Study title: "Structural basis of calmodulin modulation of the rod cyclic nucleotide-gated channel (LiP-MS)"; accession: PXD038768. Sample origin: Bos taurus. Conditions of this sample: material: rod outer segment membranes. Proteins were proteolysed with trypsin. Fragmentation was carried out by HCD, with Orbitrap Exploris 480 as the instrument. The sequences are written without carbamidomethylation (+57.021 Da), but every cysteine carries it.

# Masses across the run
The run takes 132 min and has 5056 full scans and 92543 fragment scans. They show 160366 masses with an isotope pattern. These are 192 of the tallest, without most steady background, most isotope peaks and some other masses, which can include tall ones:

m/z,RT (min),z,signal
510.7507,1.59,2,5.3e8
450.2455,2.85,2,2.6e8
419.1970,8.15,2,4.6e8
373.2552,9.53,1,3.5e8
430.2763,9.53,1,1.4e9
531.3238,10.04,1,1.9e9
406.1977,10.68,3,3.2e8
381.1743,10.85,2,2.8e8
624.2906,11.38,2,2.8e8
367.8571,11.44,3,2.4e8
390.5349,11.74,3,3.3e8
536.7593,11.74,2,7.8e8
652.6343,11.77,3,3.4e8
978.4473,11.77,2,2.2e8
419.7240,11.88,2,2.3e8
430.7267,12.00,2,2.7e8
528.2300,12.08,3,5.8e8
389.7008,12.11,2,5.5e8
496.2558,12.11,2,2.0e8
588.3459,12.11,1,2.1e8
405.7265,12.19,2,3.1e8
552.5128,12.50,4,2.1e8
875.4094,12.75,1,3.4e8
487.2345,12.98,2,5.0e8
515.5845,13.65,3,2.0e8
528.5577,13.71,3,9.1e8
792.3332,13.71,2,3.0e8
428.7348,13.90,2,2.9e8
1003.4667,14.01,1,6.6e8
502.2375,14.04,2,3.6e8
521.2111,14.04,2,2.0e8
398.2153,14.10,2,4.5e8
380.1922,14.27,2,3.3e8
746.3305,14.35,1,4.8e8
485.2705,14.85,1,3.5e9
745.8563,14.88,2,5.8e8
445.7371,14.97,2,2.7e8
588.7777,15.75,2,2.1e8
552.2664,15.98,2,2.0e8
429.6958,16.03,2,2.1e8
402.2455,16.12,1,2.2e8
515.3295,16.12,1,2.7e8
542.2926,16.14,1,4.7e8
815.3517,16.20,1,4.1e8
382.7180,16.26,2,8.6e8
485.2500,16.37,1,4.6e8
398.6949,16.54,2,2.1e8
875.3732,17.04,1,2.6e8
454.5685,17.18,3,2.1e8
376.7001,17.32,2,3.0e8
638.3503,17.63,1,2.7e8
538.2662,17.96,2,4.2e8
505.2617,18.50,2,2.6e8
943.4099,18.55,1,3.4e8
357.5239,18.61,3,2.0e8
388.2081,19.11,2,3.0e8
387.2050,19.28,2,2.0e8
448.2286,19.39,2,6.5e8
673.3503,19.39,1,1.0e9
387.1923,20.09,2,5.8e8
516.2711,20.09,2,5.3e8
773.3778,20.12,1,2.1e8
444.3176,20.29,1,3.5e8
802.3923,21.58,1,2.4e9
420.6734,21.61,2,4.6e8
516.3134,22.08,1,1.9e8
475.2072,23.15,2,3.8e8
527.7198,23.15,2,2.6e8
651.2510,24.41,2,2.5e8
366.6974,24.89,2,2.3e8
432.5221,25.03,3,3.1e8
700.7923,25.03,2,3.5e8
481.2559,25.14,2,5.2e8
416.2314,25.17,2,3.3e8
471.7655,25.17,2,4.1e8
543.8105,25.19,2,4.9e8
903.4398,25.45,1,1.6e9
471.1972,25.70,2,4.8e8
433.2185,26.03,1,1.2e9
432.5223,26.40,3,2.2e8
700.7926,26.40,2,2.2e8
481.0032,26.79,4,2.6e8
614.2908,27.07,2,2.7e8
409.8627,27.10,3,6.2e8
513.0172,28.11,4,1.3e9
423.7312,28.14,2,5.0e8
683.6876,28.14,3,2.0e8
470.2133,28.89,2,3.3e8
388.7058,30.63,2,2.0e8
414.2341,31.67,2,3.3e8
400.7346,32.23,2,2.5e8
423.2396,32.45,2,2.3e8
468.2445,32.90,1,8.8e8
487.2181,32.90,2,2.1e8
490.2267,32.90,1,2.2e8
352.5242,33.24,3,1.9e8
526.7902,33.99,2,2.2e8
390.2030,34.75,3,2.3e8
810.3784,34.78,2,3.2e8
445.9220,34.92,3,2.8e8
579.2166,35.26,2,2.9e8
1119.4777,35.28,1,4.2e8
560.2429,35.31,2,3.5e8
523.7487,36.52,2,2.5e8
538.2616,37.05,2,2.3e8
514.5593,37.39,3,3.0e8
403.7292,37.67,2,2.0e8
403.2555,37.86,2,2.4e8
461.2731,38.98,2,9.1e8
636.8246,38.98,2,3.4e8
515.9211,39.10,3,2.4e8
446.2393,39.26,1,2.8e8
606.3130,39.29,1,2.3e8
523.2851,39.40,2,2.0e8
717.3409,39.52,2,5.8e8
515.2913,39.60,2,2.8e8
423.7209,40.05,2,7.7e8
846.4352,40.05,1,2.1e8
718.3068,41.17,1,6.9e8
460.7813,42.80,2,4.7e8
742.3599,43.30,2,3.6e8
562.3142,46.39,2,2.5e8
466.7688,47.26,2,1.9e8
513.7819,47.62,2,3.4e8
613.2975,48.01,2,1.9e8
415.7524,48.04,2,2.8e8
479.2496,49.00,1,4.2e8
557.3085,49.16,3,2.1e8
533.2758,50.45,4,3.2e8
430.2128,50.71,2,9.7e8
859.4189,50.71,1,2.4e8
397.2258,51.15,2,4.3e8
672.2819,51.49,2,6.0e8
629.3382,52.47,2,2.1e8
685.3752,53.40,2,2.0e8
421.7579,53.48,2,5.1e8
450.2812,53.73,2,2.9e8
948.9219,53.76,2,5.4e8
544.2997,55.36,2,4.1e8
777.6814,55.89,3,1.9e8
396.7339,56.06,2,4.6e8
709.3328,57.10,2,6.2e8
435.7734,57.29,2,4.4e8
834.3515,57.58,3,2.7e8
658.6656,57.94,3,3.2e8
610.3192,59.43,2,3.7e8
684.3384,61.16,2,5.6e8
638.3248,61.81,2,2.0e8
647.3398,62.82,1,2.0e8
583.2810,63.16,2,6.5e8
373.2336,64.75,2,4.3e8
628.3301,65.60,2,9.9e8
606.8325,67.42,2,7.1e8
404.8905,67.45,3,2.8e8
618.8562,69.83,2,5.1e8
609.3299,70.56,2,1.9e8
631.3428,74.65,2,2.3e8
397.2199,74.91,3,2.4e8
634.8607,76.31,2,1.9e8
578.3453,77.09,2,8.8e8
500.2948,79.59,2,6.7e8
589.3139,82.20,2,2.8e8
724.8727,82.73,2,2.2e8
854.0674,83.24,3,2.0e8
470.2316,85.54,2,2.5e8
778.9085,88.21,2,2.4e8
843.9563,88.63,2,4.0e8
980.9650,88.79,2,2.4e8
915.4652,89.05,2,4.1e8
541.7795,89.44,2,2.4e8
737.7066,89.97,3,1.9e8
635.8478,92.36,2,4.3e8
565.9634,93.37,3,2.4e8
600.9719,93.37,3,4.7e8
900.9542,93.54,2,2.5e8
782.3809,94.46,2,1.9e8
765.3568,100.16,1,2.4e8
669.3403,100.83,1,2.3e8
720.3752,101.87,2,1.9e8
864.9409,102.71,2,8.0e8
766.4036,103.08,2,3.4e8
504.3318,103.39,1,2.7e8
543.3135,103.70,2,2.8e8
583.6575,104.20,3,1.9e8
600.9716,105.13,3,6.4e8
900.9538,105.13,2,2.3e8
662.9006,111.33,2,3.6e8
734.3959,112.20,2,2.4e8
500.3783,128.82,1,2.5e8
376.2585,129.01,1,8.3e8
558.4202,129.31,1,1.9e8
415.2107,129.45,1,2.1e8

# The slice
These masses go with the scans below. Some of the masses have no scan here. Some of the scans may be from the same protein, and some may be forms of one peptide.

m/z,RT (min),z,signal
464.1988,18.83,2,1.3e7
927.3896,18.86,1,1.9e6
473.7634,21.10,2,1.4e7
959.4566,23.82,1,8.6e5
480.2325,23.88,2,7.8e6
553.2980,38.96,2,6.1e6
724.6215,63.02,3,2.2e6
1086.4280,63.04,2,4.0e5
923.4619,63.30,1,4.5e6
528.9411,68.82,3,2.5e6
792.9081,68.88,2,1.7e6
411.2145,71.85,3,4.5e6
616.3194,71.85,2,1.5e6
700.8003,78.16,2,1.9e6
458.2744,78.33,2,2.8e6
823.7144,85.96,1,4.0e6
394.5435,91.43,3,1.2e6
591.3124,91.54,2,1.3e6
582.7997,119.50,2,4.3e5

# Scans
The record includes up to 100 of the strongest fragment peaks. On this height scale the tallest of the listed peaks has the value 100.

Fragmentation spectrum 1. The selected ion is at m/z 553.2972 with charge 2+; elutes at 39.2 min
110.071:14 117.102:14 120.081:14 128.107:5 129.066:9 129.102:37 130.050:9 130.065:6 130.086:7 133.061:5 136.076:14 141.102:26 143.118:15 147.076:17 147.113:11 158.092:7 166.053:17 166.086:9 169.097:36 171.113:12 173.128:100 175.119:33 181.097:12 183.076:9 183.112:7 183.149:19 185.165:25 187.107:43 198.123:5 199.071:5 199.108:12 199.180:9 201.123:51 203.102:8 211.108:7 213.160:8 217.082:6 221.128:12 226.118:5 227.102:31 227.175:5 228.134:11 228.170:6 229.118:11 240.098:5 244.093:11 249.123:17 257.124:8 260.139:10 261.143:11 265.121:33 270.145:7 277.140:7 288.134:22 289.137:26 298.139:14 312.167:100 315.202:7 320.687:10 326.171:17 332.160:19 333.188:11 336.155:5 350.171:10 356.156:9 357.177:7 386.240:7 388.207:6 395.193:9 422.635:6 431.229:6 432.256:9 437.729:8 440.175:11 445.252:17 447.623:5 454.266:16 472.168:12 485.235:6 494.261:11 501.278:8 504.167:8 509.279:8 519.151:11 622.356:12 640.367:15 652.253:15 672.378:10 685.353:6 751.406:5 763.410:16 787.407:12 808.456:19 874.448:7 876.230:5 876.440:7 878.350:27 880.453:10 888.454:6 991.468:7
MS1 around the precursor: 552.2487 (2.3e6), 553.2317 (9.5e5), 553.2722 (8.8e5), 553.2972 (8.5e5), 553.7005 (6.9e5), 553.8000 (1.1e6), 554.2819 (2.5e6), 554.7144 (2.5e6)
Proposed sequence: APEPAPEVKPA
Reliability: 75%
What each peak is: 187.107 (y2 +PA) | 315.202 (y3 +K) | 640.367 (y6 +PEV) | 320.687 (y6²⁺) | 808.456 (y8 +PA) | 169.097 (b2 +AP) | 298.139 (b3 +E) | 395.193 (b4 +P) | 622.356 (y6-H2O) | 141.102 (a2) | 270.145 (a3)

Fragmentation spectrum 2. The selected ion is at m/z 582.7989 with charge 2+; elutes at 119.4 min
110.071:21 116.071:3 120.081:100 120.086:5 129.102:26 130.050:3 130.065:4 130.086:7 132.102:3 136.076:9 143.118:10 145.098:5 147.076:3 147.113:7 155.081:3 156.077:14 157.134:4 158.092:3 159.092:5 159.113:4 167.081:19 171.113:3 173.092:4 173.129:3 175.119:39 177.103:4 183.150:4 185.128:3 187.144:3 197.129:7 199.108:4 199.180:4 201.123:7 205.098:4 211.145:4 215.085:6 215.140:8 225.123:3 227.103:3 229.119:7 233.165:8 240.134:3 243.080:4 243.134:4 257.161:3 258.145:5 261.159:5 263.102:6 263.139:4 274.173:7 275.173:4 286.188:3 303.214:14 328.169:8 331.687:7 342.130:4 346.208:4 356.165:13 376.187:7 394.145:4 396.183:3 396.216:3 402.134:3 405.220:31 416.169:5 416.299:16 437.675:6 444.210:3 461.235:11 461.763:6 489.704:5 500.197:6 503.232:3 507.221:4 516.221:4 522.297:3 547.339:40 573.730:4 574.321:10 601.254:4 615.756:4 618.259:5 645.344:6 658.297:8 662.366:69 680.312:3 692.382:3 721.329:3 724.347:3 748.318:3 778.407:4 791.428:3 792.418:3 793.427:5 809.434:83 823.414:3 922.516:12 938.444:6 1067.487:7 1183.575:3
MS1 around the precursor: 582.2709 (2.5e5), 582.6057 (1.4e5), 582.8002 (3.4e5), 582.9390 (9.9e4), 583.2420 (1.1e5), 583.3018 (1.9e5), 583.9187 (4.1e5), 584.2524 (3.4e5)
Proposed sequence: [Gln->pyro-Glu]-QMIFDMLKR
Reliability: 99%
What each peak is: 175.119 (y1 +R) | 303.214 (y2 +K) | 416.299 (y3 +L) | 547.339 (y4 +M) | 274.173 (y4²⁺) | 662.366 (y5 +D) | 331.687 (y5²⁺) | 809.434 (y6 +F) | 405.220 (y6²⁺) | 922.516 (y7 +I) | 461.763 (y7²⁺) | 243.080 (b2 +[Gln->pyro-Glu]-QM) | 356.165 (b3 +I) | 503.232 (b4 +F) | 618.259 (b5 +D) | 158.092 (y1-NH3) | 286.188 (y2-NH3) | 645.344 (y5-NH3) | 791.428 (y6-H2O) | 396.216 (y6-H2O²⁺) | 215.085 (a2) | 328.169 (a3) | 233.165 (int(IF-CO)) | 261.159 (int(IF)) | 263.102 (int(FD)) | 376.187 (int(IFD)) | 394.145 (int(FDM)) | 120.081 (imm. F)

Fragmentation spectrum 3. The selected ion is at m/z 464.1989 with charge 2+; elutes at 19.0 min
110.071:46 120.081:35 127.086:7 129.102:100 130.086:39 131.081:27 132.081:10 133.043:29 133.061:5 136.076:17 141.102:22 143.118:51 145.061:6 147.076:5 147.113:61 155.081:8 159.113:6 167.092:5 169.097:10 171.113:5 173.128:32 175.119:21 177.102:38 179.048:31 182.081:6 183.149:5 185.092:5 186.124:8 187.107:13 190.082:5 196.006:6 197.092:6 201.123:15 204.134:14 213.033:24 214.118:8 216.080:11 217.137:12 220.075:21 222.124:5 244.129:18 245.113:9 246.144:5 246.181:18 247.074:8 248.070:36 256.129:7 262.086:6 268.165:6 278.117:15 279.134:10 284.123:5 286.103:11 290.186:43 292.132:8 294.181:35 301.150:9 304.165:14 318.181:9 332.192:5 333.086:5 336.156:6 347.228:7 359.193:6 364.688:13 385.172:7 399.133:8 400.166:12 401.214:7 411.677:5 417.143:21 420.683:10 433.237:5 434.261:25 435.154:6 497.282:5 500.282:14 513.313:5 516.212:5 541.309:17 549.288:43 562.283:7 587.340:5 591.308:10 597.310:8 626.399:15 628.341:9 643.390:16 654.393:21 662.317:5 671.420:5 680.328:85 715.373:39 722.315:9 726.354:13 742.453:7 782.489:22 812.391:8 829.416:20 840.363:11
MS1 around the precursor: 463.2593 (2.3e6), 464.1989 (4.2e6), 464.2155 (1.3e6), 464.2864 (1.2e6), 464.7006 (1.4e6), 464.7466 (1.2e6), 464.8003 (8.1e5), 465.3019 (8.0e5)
Proposed sequence: SCMDSTVK
Reliability: 99%
What each peak is: 147.113 (y1 +K) | 246.181 (y2 +V) | 347.228 (y3 +T) | 434.261 (y4 +S) | 549.288 (y5 +D) | 680.328 (y6 +M) | 840.363 (y7 +C) | 420.683 (y7²⁺) | 248.070 (b2 +SC) | 129.102 (y1-H2O) | 130.086 (y1-NH3) | 662.317 (y6-H2O) | 411.677 (y7-H2O²⁺) | 220.075 (a2) | 435.154 (int(MDST)) | 133.043 (imm. C(cam))

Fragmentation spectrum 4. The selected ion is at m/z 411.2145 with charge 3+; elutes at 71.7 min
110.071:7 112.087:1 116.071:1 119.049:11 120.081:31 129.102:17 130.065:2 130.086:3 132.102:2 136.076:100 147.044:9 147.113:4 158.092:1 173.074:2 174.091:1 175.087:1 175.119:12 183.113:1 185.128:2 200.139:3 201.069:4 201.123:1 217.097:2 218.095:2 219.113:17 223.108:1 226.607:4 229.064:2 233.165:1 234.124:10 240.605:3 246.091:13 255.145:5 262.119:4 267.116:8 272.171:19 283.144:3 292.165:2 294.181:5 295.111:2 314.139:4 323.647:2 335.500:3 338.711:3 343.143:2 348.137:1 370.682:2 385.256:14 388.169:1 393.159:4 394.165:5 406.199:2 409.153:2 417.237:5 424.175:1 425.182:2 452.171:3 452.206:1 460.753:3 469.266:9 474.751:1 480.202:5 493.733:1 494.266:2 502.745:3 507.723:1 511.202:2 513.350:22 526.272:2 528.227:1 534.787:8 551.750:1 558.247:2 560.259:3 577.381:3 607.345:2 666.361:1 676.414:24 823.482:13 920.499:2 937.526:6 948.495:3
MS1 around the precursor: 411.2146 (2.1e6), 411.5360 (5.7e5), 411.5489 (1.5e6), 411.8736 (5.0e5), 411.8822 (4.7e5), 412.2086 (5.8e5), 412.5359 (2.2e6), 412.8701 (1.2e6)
Proposed sequence: YMNFYKIPR
Reliability: 99%
What each peak is: 175.119 (y1 +R) | 272.171 (y2 +P) | 385.256 (y3 +I) | 513.350 (y4 +K) | 676.414 (y5 +Y) | 338.711 (y5²⁺) | 823.482 (y6 +F) | 937.526 (y7 +N) | 469.266 (y7²⁺) | 534.787 (y8²⁺ +M) | 295.111 (b2 +YM) | 409.153 (b3 +N) | 158.092 (y1-NH3) | 255.145 (y2-NH3) | 920.499 (y7-NH3) | 460.753 (y7-NH3²⁺) | 526.272 (y8-NH3²⁺) | 267.116 (a2) | 218.095 (int(MN-CO)) | 234.124 (int(NF-CO)) | 246.091 (int(MN)) | 262.119 (int(NF)) | 292.165 (int(YK)) | 393.159 (int(MNF)) | 425.182 (int(NFY)) | 112.087 (imm. R-NH3) | 120.081 (imm. F) | 136.076 (imm. Y)

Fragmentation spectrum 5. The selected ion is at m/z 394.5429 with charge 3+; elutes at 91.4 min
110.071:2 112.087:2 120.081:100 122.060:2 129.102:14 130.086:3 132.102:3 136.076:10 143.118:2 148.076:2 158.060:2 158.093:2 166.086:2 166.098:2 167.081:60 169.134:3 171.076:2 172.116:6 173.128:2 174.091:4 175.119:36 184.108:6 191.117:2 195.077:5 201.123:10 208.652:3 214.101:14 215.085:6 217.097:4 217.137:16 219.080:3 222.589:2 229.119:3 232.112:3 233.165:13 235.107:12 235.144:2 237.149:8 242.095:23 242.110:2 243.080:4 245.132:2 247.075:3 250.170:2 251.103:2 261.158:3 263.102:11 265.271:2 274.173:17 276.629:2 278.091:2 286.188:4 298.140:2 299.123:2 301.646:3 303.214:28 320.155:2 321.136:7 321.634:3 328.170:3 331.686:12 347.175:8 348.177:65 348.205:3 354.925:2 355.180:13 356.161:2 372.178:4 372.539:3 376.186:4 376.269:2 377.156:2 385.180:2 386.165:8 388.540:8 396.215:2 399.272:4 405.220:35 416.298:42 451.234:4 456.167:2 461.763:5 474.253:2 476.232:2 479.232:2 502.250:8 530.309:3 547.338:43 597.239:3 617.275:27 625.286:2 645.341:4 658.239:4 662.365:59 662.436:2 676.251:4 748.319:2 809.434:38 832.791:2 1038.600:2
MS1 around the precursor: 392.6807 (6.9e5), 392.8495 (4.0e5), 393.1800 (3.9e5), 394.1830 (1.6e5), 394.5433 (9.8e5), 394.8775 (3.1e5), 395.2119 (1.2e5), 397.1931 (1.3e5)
Relative to scan 2, the neutral mass is about 17.02 Da heavier. The peaks in common include that scan's y3, y4, y4²⁺, y5, y5²⁺, y6, y6²⁺ and y7²⁺.
Proposed sequence: QMIFDMLKR
Reliability: 99%
What each peak is: 175.119 (y1 +R) | 303.214 (y2 +K) | 416.298 (y3 +L) | 208.652 (y3²⁺) | 547.338 (y4 +M) | 274.173 (y4²⁺) | 662.365 (y5 +D) | 331.686 (y5²⁺) | 809.434 (y6 +F) | 405.220 (y6²⁺) | 461.763 (y7²⁺ +I) | 158.093 (y1-NH3) | 286.188 (y2-NH3) | 399.272 (y3-NH3) | 530.309 (y4-NH3) | 645.341 (y5-NH3) | 396.215 (y6-H2O²⁺) | 242.095 (b2-H2O) | 243.080 (b2-NH3) | 355.180 (b3-H2O) | 356.161 (b3-NH3) | 502.250 (b4-H2O) | 617.275 (b5-H2O) | 748.319 (b6-H2O) | 232.112 (a2) | 388.540 (prec-H2O³⁺) | 217.137 (int(MI-CO)) | 219.080 (int(DM-CO)) | 233.165 (int(IF-CO)) | 235.107 (int(FD-CO)) | 245.132 (int(MI)) | 247.075 (int(DM)) | 261.158 (int(IF)) | 263.102 (int(FD)) | 376.186 (int(IFD)) | 112.087 (imm. R-NH3) | 120.081 (imm. F)

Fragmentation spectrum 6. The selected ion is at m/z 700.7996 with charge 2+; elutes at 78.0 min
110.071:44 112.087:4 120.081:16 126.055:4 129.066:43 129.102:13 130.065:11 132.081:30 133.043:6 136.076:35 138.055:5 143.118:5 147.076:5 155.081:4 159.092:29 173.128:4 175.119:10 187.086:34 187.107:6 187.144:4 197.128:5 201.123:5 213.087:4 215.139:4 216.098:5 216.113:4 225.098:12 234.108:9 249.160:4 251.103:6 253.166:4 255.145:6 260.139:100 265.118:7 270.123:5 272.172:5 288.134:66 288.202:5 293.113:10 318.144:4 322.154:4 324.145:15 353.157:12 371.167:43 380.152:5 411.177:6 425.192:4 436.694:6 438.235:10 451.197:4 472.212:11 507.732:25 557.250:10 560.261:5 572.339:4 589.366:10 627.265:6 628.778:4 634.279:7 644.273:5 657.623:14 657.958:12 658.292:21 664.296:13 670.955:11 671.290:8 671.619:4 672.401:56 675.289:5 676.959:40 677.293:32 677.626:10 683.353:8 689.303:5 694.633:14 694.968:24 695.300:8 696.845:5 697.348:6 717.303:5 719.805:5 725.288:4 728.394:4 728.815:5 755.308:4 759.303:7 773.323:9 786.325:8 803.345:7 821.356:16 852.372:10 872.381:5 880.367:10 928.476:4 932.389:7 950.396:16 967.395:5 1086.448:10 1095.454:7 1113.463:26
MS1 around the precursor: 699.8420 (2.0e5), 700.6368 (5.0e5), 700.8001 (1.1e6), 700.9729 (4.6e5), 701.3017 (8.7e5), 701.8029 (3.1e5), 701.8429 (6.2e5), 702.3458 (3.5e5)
Proposed sequence: TWYEYTWHSQ
Reliability: 99%
What each peak is: 147.076 (y1 +Q) | 234.108 (y2 +S) | 371.167 (y3 +H) | 557.250 (y4 +W) | 658.292 (y5 +T) | 821.356 (y6 +Y) | 411.177 (y6²⁺) | 950.396 (y7 +E) | 1113.463 (y8 +Y) | 288.134 (b2 +TW) | 451.197 (b3 +Y) | 129.066 (y1-H2O) | 216.098 (y2-H2O) | 353.157 (y3-H2O) | 803.345 (y6-H2O) | 932.389 (y7-H2O) | 1095.454 (y8-H2O) | 270.123 (b2-H2O) | 725.288 (b5-H2O) | 260.139 (a2) | 425.192 (int(TWH)) | 110.071 (imm. H) | 136.076 (imm. Y) | 159.092 (imm. W)

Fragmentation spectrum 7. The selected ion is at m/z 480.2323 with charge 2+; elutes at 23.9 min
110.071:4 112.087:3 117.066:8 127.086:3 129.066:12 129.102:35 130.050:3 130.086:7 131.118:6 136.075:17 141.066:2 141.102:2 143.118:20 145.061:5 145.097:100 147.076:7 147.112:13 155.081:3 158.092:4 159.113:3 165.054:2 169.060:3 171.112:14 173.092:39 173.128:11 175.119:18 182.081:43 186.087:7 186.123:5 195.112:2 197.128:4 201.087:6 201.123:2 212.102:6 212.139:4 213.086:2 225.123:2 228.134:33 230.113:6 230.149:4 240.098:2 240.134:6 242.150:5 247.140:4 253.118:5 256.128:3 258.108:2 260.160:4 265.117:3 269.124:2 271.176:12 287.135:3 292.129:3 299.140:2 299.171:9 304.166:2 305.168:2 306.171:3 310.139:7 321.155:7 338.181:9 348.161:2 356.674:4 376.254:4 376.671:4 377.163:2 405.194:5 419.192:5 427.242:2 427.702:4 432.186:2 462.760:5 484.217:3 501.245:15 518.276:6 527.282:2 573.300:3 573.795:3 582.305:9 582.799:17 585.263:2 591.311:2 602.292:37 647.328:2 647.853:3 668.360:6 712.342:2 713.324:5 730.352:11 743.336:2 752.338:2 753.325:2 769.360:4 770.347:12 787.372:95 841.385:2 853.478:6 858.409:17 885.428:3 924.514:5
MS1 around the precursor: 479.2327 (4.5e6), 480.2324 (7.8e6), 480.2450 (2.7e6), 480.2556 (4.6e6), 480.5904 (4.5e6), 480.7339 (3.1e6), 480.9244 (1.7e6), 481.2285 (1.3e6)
Proposed sequence: TAGQTYYR
Reliability: 99%
What each peak is: 175.119 (y1 +R) | 338.181 (y2 +Y) | 501.245 (y3 +Y) | 602.292 (y4 +T) | 730.352 (y5 +Q) | 787.372 (y6 +G) | 858.409 (y7 +A) | 173.092 (b2 +TA) | 230.113 (b3 +G) | 158.092 (y1-NH3) | 321.155 (y2-NH3) | 484.217 (y3-NH3) | 585.263 (y4-NH3) | 712.342 (y5-H2O) | 713.324 (y5-NH3) | 356.674 (y5-H2O²⁺) | 769.360 (y6-H2O) | 770.347 (y6-NH3) | 841.385 (y7-NH3) | 155.081 (b2-H2O) | 212.102 (b3-H2O) | 145.097 (a2) | 129.066 (int(AG)) | 186.087 (int(GQ)) | 265.117 (int(TY)) | 269.124 (int(GQT-H2O)) | 287.135 (int(GQT)) | 112.087 (imm. R-NH3) | 136.075 (imm. Y)

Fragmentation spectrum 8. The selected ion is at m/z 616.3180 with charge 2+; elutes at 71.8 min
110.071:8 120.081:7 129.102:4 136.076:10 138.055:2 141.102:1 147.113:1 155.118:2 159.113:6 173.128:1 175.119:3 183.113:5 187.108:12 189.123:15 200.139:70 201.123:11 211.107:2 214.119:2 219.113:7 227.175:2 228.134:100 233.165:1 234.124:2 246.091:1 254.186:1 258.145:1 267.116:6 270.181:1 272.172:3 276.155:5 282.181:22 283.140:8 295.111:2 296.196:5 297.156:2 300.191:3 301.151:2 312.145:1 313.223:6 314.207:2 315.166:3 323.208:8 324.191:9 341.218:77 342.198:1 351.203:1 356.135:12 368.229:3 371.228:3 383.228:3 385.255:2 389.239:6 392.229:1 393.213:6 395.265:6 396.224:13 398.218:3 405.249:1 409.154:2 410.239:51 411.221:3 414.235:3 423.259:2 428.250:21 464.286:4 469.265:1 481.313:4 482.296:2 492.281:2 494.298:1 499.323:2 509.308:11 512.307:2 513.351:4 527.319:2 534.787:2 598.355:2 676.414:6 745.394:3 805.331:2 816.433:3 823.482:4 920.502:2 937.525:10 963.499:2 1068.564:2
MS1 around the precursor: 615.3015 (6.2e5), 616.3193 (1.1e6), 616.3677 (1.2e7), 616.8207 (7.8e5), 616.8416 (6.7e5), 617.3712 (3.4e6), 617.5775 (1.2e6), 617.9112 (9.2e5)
Same neutral mass as scan 4, at another charge and at about the same time. The peaks in common include that scan's y2, y3, y4, y5, y6, y7, y7²⁺ and y8²⁺.
Proposed sequence: YMNFYKIPR
Reliability: 90%
What each peak is: 175.119 (y1 +R) | 272.172 (y2 +P) | 385.255 (y3 +I) | 513.351 (y4 +K) | 676.414 (y5 +Y) | 823.482 (y6 +F) | 937.525 (y7 +N) | 469.265 (y7²⁺) | 1068.564 (y8 +M) | 534.787 (y8²⁺) | 295.111 (b2 +YM) | 409.154 (b3 +N) | 368.229 (y3-NH3) | 920.502 (y7-NH3) | 267.116 (a2) | 120.081 (imm. F) | 136.076 (imm. Y)

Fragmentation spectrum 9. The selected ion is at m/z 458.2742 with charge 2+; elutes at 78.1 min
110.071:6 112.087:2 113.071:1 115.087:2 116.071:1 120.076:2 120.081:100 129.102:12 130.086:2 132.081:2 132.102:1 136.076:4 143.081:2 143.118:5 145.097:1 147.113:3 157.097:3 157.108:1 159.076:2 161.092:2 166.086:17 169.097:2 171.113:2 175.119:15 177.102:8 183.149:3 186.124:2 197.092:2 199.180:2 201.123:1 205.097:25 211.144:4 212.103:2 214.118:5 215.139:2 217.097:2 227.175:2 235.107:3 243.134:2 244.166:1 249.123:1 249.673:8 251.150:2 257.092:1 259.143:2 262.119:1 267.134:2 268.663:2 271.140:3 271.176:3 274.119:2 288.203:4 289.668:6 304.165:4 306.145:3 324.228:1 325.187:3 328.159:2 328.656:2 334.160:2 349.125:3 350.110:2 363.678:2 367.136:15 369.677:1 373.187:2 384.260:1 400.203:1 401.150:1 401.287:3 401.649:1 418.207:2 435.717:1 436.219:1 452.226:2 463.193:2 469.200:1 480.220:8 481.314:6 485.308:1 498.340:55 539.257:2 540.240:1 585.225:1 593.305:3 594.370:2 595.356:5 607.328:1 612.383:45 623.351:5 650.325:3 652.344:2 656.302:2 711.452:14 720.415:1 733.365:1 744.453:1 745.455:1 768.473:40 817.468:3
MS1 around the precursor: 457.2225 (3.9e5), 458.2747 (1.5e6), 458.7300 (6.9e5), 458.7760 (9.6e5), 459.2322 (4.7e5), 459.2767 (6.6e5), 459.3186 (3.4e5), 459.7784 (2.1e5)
Proposed sequence: FGVNPLLR
Reliability: 99%
What each peak is: 175.119 (y1 +R) | 288.203 (y2 +L) | 401.287 (y3 +L) | 498.340 (y4 +P) | 249.673 (y4²⁺) | 612.383 (y5 +N) | 711.452 (y6 +V) | 768.473 (y7 +G) | 205.097 (b2 +FG) | 304.165 (b3 +V) | 418.207 (b4 +N) | 157.108 (y1-H2O) | 271.176 (y2-NH3) | 384.260 (y3-NH3) | 481.314 (y4-NH3) | 595.356 (y5-NH3) | 177.102 (a2) | 129.102 (int(GV-CO)) | 157.097 (int(GV)) | 183.149 (int(PL-CO)) | 186.124 (int(VN-CO)) | 199.180 (int(LL-CO)) | 211.144 (int(PL)) | 212.103 (int(NP)) | 214.118 (int(VN)) | 227.175 (int(LL)) | 271.140 (int(GVN)) | 324.228 (int(PLL)) | 325.187 (int(NPL)) | 112.087 (imm. R-NH3) | 120.081 (imm. F)

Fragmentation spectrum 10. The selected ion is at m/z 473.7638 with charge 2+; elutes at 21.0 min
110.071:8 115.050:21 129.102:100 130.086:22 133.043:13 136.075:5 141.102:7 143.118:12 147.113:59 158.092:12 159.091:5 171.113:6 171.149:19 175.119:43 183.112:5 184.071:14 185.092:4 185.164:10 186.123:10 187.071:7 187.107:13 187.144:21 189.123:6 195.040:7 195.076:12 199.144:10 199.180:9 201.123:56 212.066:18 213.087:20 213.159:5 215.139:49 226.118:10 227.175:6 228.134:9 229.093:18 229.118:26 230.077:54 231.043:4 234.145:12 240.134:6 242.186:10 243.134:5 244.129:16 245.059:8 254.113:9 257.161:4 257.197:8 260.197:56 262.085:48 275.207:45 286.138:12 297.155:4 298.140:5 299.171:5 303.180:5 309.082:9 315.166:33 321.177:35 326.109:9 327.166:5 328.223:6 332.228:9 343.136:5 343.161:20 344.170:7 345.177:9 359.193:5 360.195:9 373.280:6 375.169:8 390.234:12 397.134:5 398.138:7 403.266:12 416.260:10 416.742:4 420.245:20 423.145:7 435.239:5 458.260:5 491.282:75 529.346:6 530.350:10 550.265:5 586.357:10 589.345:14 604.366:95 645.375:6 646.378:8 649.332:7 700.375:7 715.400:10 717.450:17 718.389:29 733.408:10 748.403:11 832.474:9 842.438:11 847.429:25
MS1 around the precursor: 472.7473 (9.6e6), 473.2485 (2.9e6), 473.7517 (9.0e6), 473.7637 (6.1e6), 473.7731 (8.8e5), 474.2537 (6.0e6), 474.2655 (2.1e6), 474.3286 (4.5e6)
Proposed sequence: GGDIITDKK
Reliability: 99%
What each peak is: 147.113 (y1 +K) | 275.207 (y2 +K) | 390.234 (y3 +D) | 491.282 (y4 +T) | 604.366 (y5 +I) | 717.450 (y6 +I) | 832.474 (y7 +D) | 416.742 (y7²⁺) | 115.050 (b2 +GG) | 230.077 (b3 +D) | 343.161 (b4 +I) | 129.102 (y1-H2O) | 130.086 (y1-NH3) | 257.197 (y2-H2O) | 586.357 (y5-H2O) | 212.066 (b3-H2O) | 315.166 (a4) | 286.138 (int(GDI)) | 327.166 (int(TDK-H2O)) | 328.223 (int(IIT)) | 345.177 (int(TDK)) | 458.260 (int(ITDK))

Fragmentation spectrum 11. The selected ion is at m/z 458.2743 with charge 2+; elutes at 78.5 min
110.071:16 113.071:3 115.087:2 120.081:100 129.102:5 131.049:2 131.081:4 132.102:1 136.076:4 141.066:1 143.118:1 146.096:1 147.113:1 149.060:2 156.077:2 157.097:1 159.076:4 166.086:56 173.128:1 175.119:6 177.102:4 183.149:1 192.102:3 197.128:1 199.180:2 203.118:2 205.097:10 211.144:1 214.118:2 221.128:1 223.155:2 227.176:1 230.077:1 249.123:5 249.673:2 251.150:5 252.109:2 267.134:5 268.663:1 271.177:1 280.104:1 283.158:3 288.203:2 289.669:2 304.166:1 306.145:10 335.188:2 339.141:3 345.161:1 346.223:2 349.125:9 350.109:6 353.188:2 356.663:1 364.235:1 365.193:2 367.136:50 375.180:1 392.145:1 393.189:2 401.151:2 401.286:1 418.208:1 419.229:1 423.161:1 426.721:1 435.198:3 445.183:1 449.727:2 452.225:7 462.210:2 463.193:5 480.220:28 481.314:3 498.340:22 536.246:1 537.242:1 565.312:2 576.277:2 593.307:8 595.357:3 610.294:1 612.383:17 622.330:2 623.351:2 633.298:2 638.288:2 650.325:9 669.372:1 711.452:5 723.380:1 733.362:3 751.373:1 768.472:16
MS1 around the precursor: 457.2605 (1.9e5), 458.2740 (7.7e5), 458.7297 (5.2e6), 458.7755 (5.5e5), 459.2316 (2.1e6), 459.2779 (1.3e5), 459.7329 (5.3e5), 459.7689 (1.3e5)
Same precursor as scan 9 and at about the same time. Shared peaks include that scan's y1, y2, y3, y4, y4²⁺, y5, y6 and y7.
Proposed sequence: FGVNPLLR
Reliability: 99%
What each peak is: 175.119 (y1 +R) | 288.203 (y2 +L) | 401.286 (y3 +L) | 498.340 (y4 +P) | 249.673 (y4²⁺) | 612.383 (y5 +N) | 711.452 (y6 +V) | 768.472 (y7 +G) | 205.097 (b2 +FG) | 304.166 (b3 +V) | 418.208 (b4 +N) | 271.177 (y2-NH3) | 481.314 (y4-NH3) | 595.357 (y5-NH3) | 177.102 (a2) | 120.081 (imm. F)

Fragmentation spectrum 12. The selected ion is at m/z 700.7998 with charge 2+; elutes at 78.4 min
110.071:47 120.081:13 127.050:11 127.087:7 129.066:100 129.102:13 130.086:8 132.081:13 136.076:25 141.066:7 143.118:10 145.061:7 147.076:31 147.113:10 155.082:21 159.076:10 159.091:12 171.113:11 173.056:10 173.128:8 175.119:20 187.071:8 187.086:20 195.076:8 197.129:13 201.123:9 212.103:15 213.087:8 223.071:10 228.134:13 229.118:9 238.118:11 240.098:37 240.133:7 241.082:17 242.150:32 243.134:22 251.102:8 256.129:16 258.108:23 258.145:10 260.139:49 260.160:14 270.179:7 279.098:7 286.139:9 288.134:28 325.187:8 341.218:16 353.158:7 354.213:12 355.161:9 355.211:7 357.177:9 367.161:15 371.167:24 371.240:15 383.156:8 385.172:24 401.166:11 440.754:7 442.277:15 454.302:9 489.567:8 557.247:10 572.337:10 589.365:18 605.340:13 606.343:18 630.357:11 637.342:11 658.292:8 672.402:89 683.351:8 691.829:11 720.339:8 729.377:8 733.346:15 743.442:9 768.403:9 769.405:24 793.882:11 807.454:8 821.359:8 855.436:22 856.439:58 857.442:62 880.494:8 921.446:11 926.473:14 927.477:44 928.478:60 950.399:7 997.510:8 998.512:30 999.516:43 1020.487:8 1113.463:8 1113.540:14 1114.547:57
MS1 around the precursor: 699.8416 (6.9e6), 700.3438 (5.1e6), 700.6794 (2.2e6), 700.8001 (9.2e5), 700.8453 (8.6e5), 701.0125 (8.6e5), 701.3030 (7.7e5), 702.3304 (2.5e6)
The same precursor as scan 6 and at about the same time. Shared peaks include that scan's b2, y1, y3, y4, y5, y6, y7 and y8.
Proposed sequence: TWYEYTWHSQ
Reliability: 90%
What each peak is: 147.076 (y1 +Q) | 371.167 (y3 +HS) | 557.247 (y4 +W) | 658.292 (y5 +T) | 821.359 (y6 +Y) | 950.399 (y7 +E) | 1113.463 (y8 +Y) | 288.134 (b2 +TW) | 129.066 (y1-H2O) | 353.158 (y3-H2O) | 260.139 (a2) | 110.071 (imm. H) | 136.076 (imm. Y) | 159.091 (imm. W)

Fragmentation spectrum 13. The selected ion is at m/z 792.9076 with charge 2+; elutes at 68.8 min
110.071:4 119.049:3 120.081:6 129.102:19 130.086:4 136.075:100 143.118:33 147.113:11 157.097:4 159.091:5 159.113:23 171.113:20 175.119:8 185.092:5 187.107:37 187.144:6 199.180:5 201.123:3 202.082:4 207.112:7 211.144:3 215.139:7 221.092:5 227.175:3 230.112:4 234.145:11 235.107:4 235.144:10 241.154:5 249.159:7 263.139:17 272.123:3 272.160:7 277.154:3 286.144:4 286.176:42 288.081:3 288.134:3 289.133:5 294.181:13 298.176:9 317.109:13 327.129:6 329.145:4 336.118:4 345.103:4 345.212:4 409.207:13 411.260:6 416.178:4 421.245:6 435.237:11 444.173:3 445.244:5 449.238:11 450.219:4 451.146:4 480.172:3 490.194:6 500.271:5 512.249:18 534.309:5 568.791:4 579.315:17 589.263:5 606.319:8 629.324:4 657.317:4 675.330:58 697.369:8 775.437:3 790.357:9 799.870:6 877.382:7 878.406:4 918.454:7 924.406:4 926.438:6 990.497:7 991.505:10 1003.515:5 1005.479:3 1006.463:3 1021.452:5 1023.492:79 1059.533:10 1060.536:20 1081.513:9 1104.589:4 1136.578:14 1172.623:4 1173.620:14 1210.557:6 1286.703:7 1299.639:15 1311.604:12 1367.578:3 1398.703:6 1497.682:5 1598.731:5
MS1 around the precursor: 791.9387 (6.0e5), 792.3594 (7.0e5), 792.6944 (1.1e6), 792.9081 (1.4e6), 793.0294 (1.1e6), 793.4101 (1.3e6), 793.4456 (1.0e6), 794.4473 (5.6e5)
Proposed sequence: SVVYLPNDYVCKK
Reliability: 99%
What each peak is: 147.113 (y1 +K) | 435.237 (y3 +CK) | 534.309 (y4 +V) | 697.369 (y5 +Y) | 926.438 (y7 +ND) | 1023.492 (y8 +P) | 512.249 (y8²⁺) | 1136.578 (y9 +L) | 568.791 (y9²⁺) | 1299.639 (y10 +Y) | 1398.703 (y11 +V) | 187.107 (b2 +SV) | 286.176 (b3 +V) | 449.238 (b4 +Y) | 129.102 (y1-H2O) | 130.086 (y1-NH3) | 1005.479 (y8-H2O) | 1006.463 (y8-NH3) | 159.113 (a2) | 421.245 (a4) | 327.129 (int(PND)) | 490.194 (int(PNDY)) | 589.263 (int(PNDYV)) | 136.075 (imm. Y)
Probable co-eluting peptide: VAYGDDGVTWTEYKDPGASESK/3 at m/z 792.36, with 171.113 (b2) | 234.145 (y2) | 450.219 (y4) | 675.330 (y7) | 790.357 (y8) | 918.454 (y9) | 1081.513 (y10) | 1210.557 (y11) | 1311.604 (y12) | 1497.682 (y13) | 1598.731 (y14)

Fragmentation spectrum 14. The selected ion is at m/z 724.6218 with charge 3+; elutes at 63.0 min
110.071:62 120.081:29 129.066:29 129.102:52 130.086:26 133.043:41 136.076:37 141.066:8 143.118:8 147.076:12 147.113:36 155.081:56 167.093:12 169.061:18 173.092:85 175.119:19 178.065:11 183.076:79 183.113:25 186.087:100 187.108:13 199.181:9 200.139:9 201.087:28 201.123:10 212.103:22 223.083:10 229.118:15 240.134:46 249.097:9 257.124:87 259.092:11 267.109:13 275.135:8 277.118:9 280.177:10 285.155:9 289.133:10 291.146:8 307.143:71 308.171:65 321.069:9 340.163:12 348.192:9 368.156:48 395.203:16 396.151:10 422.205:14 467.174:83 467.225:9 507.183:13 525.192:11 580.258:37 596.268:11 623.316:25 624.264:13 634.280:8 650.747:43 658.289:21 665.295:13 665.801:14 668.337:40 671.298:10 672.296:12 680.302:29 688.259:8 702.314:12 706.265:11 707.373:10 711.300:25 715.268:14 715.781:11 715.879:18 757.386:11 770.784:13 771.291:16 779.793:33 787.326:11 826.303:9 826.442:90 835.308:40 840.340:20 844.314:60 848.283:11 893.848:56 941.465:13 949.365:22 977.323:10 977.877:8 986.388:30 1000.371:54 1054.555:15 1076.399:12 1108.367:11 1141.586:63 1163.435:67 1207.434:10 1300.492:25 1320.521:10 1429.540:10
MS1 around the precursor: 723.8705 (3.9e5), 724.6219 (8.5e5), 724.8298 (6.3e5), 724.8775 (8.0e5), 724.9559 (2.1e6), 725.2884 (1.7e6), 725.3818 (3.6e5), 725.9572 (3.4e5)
Proposed sequence: EAGQVEEEHYCEMLCCK
Reliability: 99%
What each peak is: 147.113 (y1 +K) | 307.143 (y2 +C) | 467.174 (y3 +C) | 580.258 (y4 +L) | 711.300 (y5 +M) | 840.340 (y6 +E) | 1000.371 (y7 +C) | 1163.435 (y8 +Y) | 1300.492 (y9 +H) | 650.747 (y9²⁺) | 1429.540 (y10 +E) | 715.268 (y10²⁺) | 779.793 (y11²⁺ +E) | 844.314 (y12²⁺ +E) | 893.848 (y13²⁺ +V) | 986.388 (y15²⁺ +GQ) | 201.087 (b2 +EA) | 129.102 (y1-H2O) | 130.086 (y1-NH3) | 289.133 (y2-H2O) | 706.265 (y10-H2O²⁺) | 770.784 (y11-H2O²⁺) | 835.308 (y12-H2O²⁺) | 949.365 (y14-NH3²⁺) | 977.877 (y15-NH3²⁺) | 183.076 (b2-H2O) | 368.156 (b4-H2O) | 467.225 (b5-H2O) | 596.268 (b6-H2O) | 173.092 (a2) | 129.066 (int(AG)) | 186.087 (int(GQ)) | 201.123 (int(VE-CO)) | 229.118 (int(VE)) | 249.097 (int(EH-H2O)) | 257.124 (int(AGQ)) | 259.092 (int(EE)) | 267.109 (int(EH)) | 285.155 (int(GQV)) | 321.069 (int(CC)) | 396.151 (int(EEH)) | 525.192 (int(EEEH)) | 110.071 (imm. H) | 133.043 (imm. C(cam)) | 136.076 (imm. Y) | 771.291 (y11-H2O²⁺ 13C)

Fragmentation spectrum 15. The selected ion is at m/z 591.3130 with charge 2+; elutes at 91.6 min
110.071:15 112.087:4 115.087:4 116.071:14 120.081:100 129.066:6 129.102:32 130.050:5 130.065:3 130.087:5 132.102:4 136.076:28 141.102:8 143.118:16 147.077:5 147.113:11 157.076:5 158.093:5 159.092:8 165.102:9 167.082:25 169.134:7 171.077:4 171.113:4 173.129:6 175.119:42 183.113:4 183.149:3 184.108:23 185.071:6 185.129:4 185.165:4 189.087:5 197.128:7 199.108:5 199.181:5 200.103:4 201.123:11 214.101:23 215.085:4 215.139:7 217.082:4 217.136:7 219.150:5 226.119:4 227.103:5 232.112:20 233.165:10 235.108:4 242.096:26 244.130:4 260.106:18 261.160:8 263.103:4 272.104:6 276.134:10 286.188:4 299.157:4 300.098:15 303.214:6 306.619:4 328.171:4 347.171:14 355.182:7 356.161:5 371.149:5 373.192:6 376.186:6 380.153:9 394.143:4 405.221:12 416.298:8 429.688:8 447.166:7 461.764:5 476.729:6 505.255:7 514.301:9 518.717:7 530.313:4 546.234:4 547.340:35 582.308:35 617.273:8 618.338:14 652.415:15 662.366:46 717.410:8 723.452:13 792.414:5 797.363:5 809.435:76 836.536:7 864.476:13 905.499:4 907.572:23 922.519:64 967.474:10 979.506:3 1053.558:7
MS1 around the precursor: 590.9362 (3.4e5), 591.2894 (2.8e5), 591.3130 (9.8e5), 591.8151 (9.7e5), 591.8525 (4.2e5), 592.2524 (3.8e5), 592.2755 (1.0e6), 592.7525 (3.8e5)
Same neutral mass as scan 5, in a different charge state and at about the same time. Shared peaks include scan 5's y1, y2, y3, y4, y5, y6, y6²⁺ and y7²⁺.
Proposed sequence: QMIFDMLKR
Reliability: 99%
What each peak is: 175.119 (y1 +R) | 303.214 (y2 +K) | 416.298 (y3 +L) | 547.340 (y4 +M) | 662.366 (y5 +D) | 809.435 (y6 +F) | 405.221 (y6²⁺) | 922.519 (y7 +I) | 461.764 (y7²⁺) | 1053.558 (y8 +M) | 260.106 (b2 +QM) | 373.192 (b3 +I) | 158.093 (y1-NH3) | 286.188 (y2-NH3) | 530.313 (y4-NH3) | 792.414 (y6-NH3) | 905.499 (y7-NH3) | 242.096 (b2-H2O) | 355.182 (b3-H2O) | 356.161 (b3-NH3) | 617.273 (b5-H2O) | 232.112 (a2) | 582.308 (prec-H2O²⁺) | 233.165 (int(IF-CO)) | 235.108 (int(FD-CO)) | 261.160 (int(IF)) | 263.103 (int(FD)) | 376.186 (int(IFD)) | 394.143 (int(FDM)) | 112.087 (imm. R-NH3) | 120.081 (imm. F)

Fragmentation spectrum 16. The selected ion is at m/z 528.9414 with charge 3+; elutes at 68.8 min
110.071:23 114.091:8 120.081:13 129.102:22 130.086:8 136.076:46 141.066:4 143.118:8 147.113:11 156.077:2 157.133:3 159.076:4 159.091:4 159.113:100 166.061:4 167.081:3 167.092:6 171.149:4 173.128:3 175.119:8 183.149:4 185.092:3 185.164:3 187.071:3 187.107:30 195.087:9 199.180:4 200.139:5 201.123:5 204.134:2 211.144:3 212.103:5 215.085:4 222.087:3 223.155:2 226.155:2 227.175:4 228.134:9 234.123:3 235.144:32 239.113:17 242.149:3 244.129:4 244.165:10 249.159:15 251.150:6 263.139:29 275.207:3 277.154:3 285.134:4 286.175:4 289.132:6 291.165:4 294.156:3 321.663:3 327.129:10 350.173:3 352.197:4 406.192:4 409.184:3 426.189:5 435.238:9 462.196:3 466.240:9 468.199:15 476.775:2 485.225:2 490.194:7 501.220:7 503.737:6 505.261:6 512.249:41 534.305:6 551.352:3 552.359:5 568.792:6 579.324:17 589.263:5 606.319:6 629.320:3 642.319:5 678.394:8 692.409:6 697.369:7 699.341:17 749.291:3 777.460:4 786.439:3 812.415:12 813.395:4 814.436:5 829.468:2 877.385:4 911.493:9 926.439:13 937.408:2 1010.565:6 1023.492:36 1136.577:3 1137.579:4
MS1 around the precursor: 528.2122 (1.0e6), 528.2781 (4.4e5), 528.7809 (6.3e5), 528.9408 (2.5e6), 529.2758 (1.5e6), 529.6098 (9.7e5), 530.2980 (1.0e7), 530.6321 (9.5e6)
Same neutral mass as scan 13, in a different charge state and at about the same time. Shared peaks include that scan's y3, y4, y5, y7, y8, y8²⁺, y9 and y9²⁺.
Proposed sequence: SVVYLPNDYVCKK
Reliability: 99%
What each peak is: 147.113 (y1 +K) | 275.207 (y2 +K) | 435.238 (y3 +C) | 534.305 (y4 +V) | 697.369 (y5 +Y) | 926.439 (y7 +ND) | 1023.492 (y8 +P) | 512.249 (y8²⁺) | 1136.577 (y9 +L) | 568.792 (y9²⁺) | 187.107 (b2 +SV) | 286.175 (b3 +V) | 129.102 (y1-H2O) | 130.086 (y1-NH3) | 503.737 (y8-NH3²⁺) | 159.113 (a2) | 327.129 (int(PND)) | 490.194 (int(PNDY)) | 589.263 (int(PNDYV)) | 749.291 (int(PNDYVC)) | 136.076 (imm. Y) | 1137.579 (y9 13C)

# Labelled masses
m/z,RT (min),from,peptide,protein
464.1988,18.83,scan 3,SCMDSTVK,CNGB1
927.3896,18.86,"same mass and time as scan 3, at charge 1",SCMDSTVK,CNGB1
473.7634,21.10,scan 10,GGDIITDKK,CNGB1
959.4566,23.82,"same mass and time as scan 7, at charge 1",TAGQTYYR,CNGB1
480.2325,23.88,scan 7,TAGQTYYR,CNGB1
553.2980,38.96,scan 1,APEPAPEVKPA (uncertain),"CNGB1, if the peptide is right"
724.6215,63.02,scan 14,EAGQVEEEHYCEMLCCK,CNGB1
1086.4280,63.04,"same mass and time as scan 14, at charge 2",EAGQVEEEHYCEMLCCK,CNGB1
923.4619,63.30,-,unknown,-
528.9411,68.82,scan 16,SVVYLPNDYVCKK,CNGB1
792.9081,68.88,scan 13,SVVYLPNDYVCKK,CNGB1
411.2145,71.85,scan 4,YMNFYKIPR,CNGB1
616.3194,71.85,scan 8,YMNFYKIPR,CNGB1
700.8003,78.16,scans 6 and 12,TWYEYTWHSQ,CNGB1
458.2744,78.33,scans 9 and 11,FGVNPLLR,CNGB1
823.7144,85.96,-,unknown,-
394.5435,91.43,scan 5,QMIFDMLKR,CNGB1
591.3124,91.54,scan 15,QMIFDMLKR,CNGB1
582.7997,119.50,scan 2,[Gln->pyro-Glu]-QMIFDMLKR,CNGB1

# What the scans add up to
- Scans 2, 3, 4, 5, 6, 7, 8, 9, 10, 11, 12, 13, 14, 15 and 16: 9 peptides of Cyclic nucleotide-gated channel beta-1 (CNGB1, Q28181). These scans cover residues 731-747, 832-840, 869-876, 1001-1025, 1033-1042, 1083-1091 and 1094-1106 of its 1394 residues. Scan 1 may belong here too.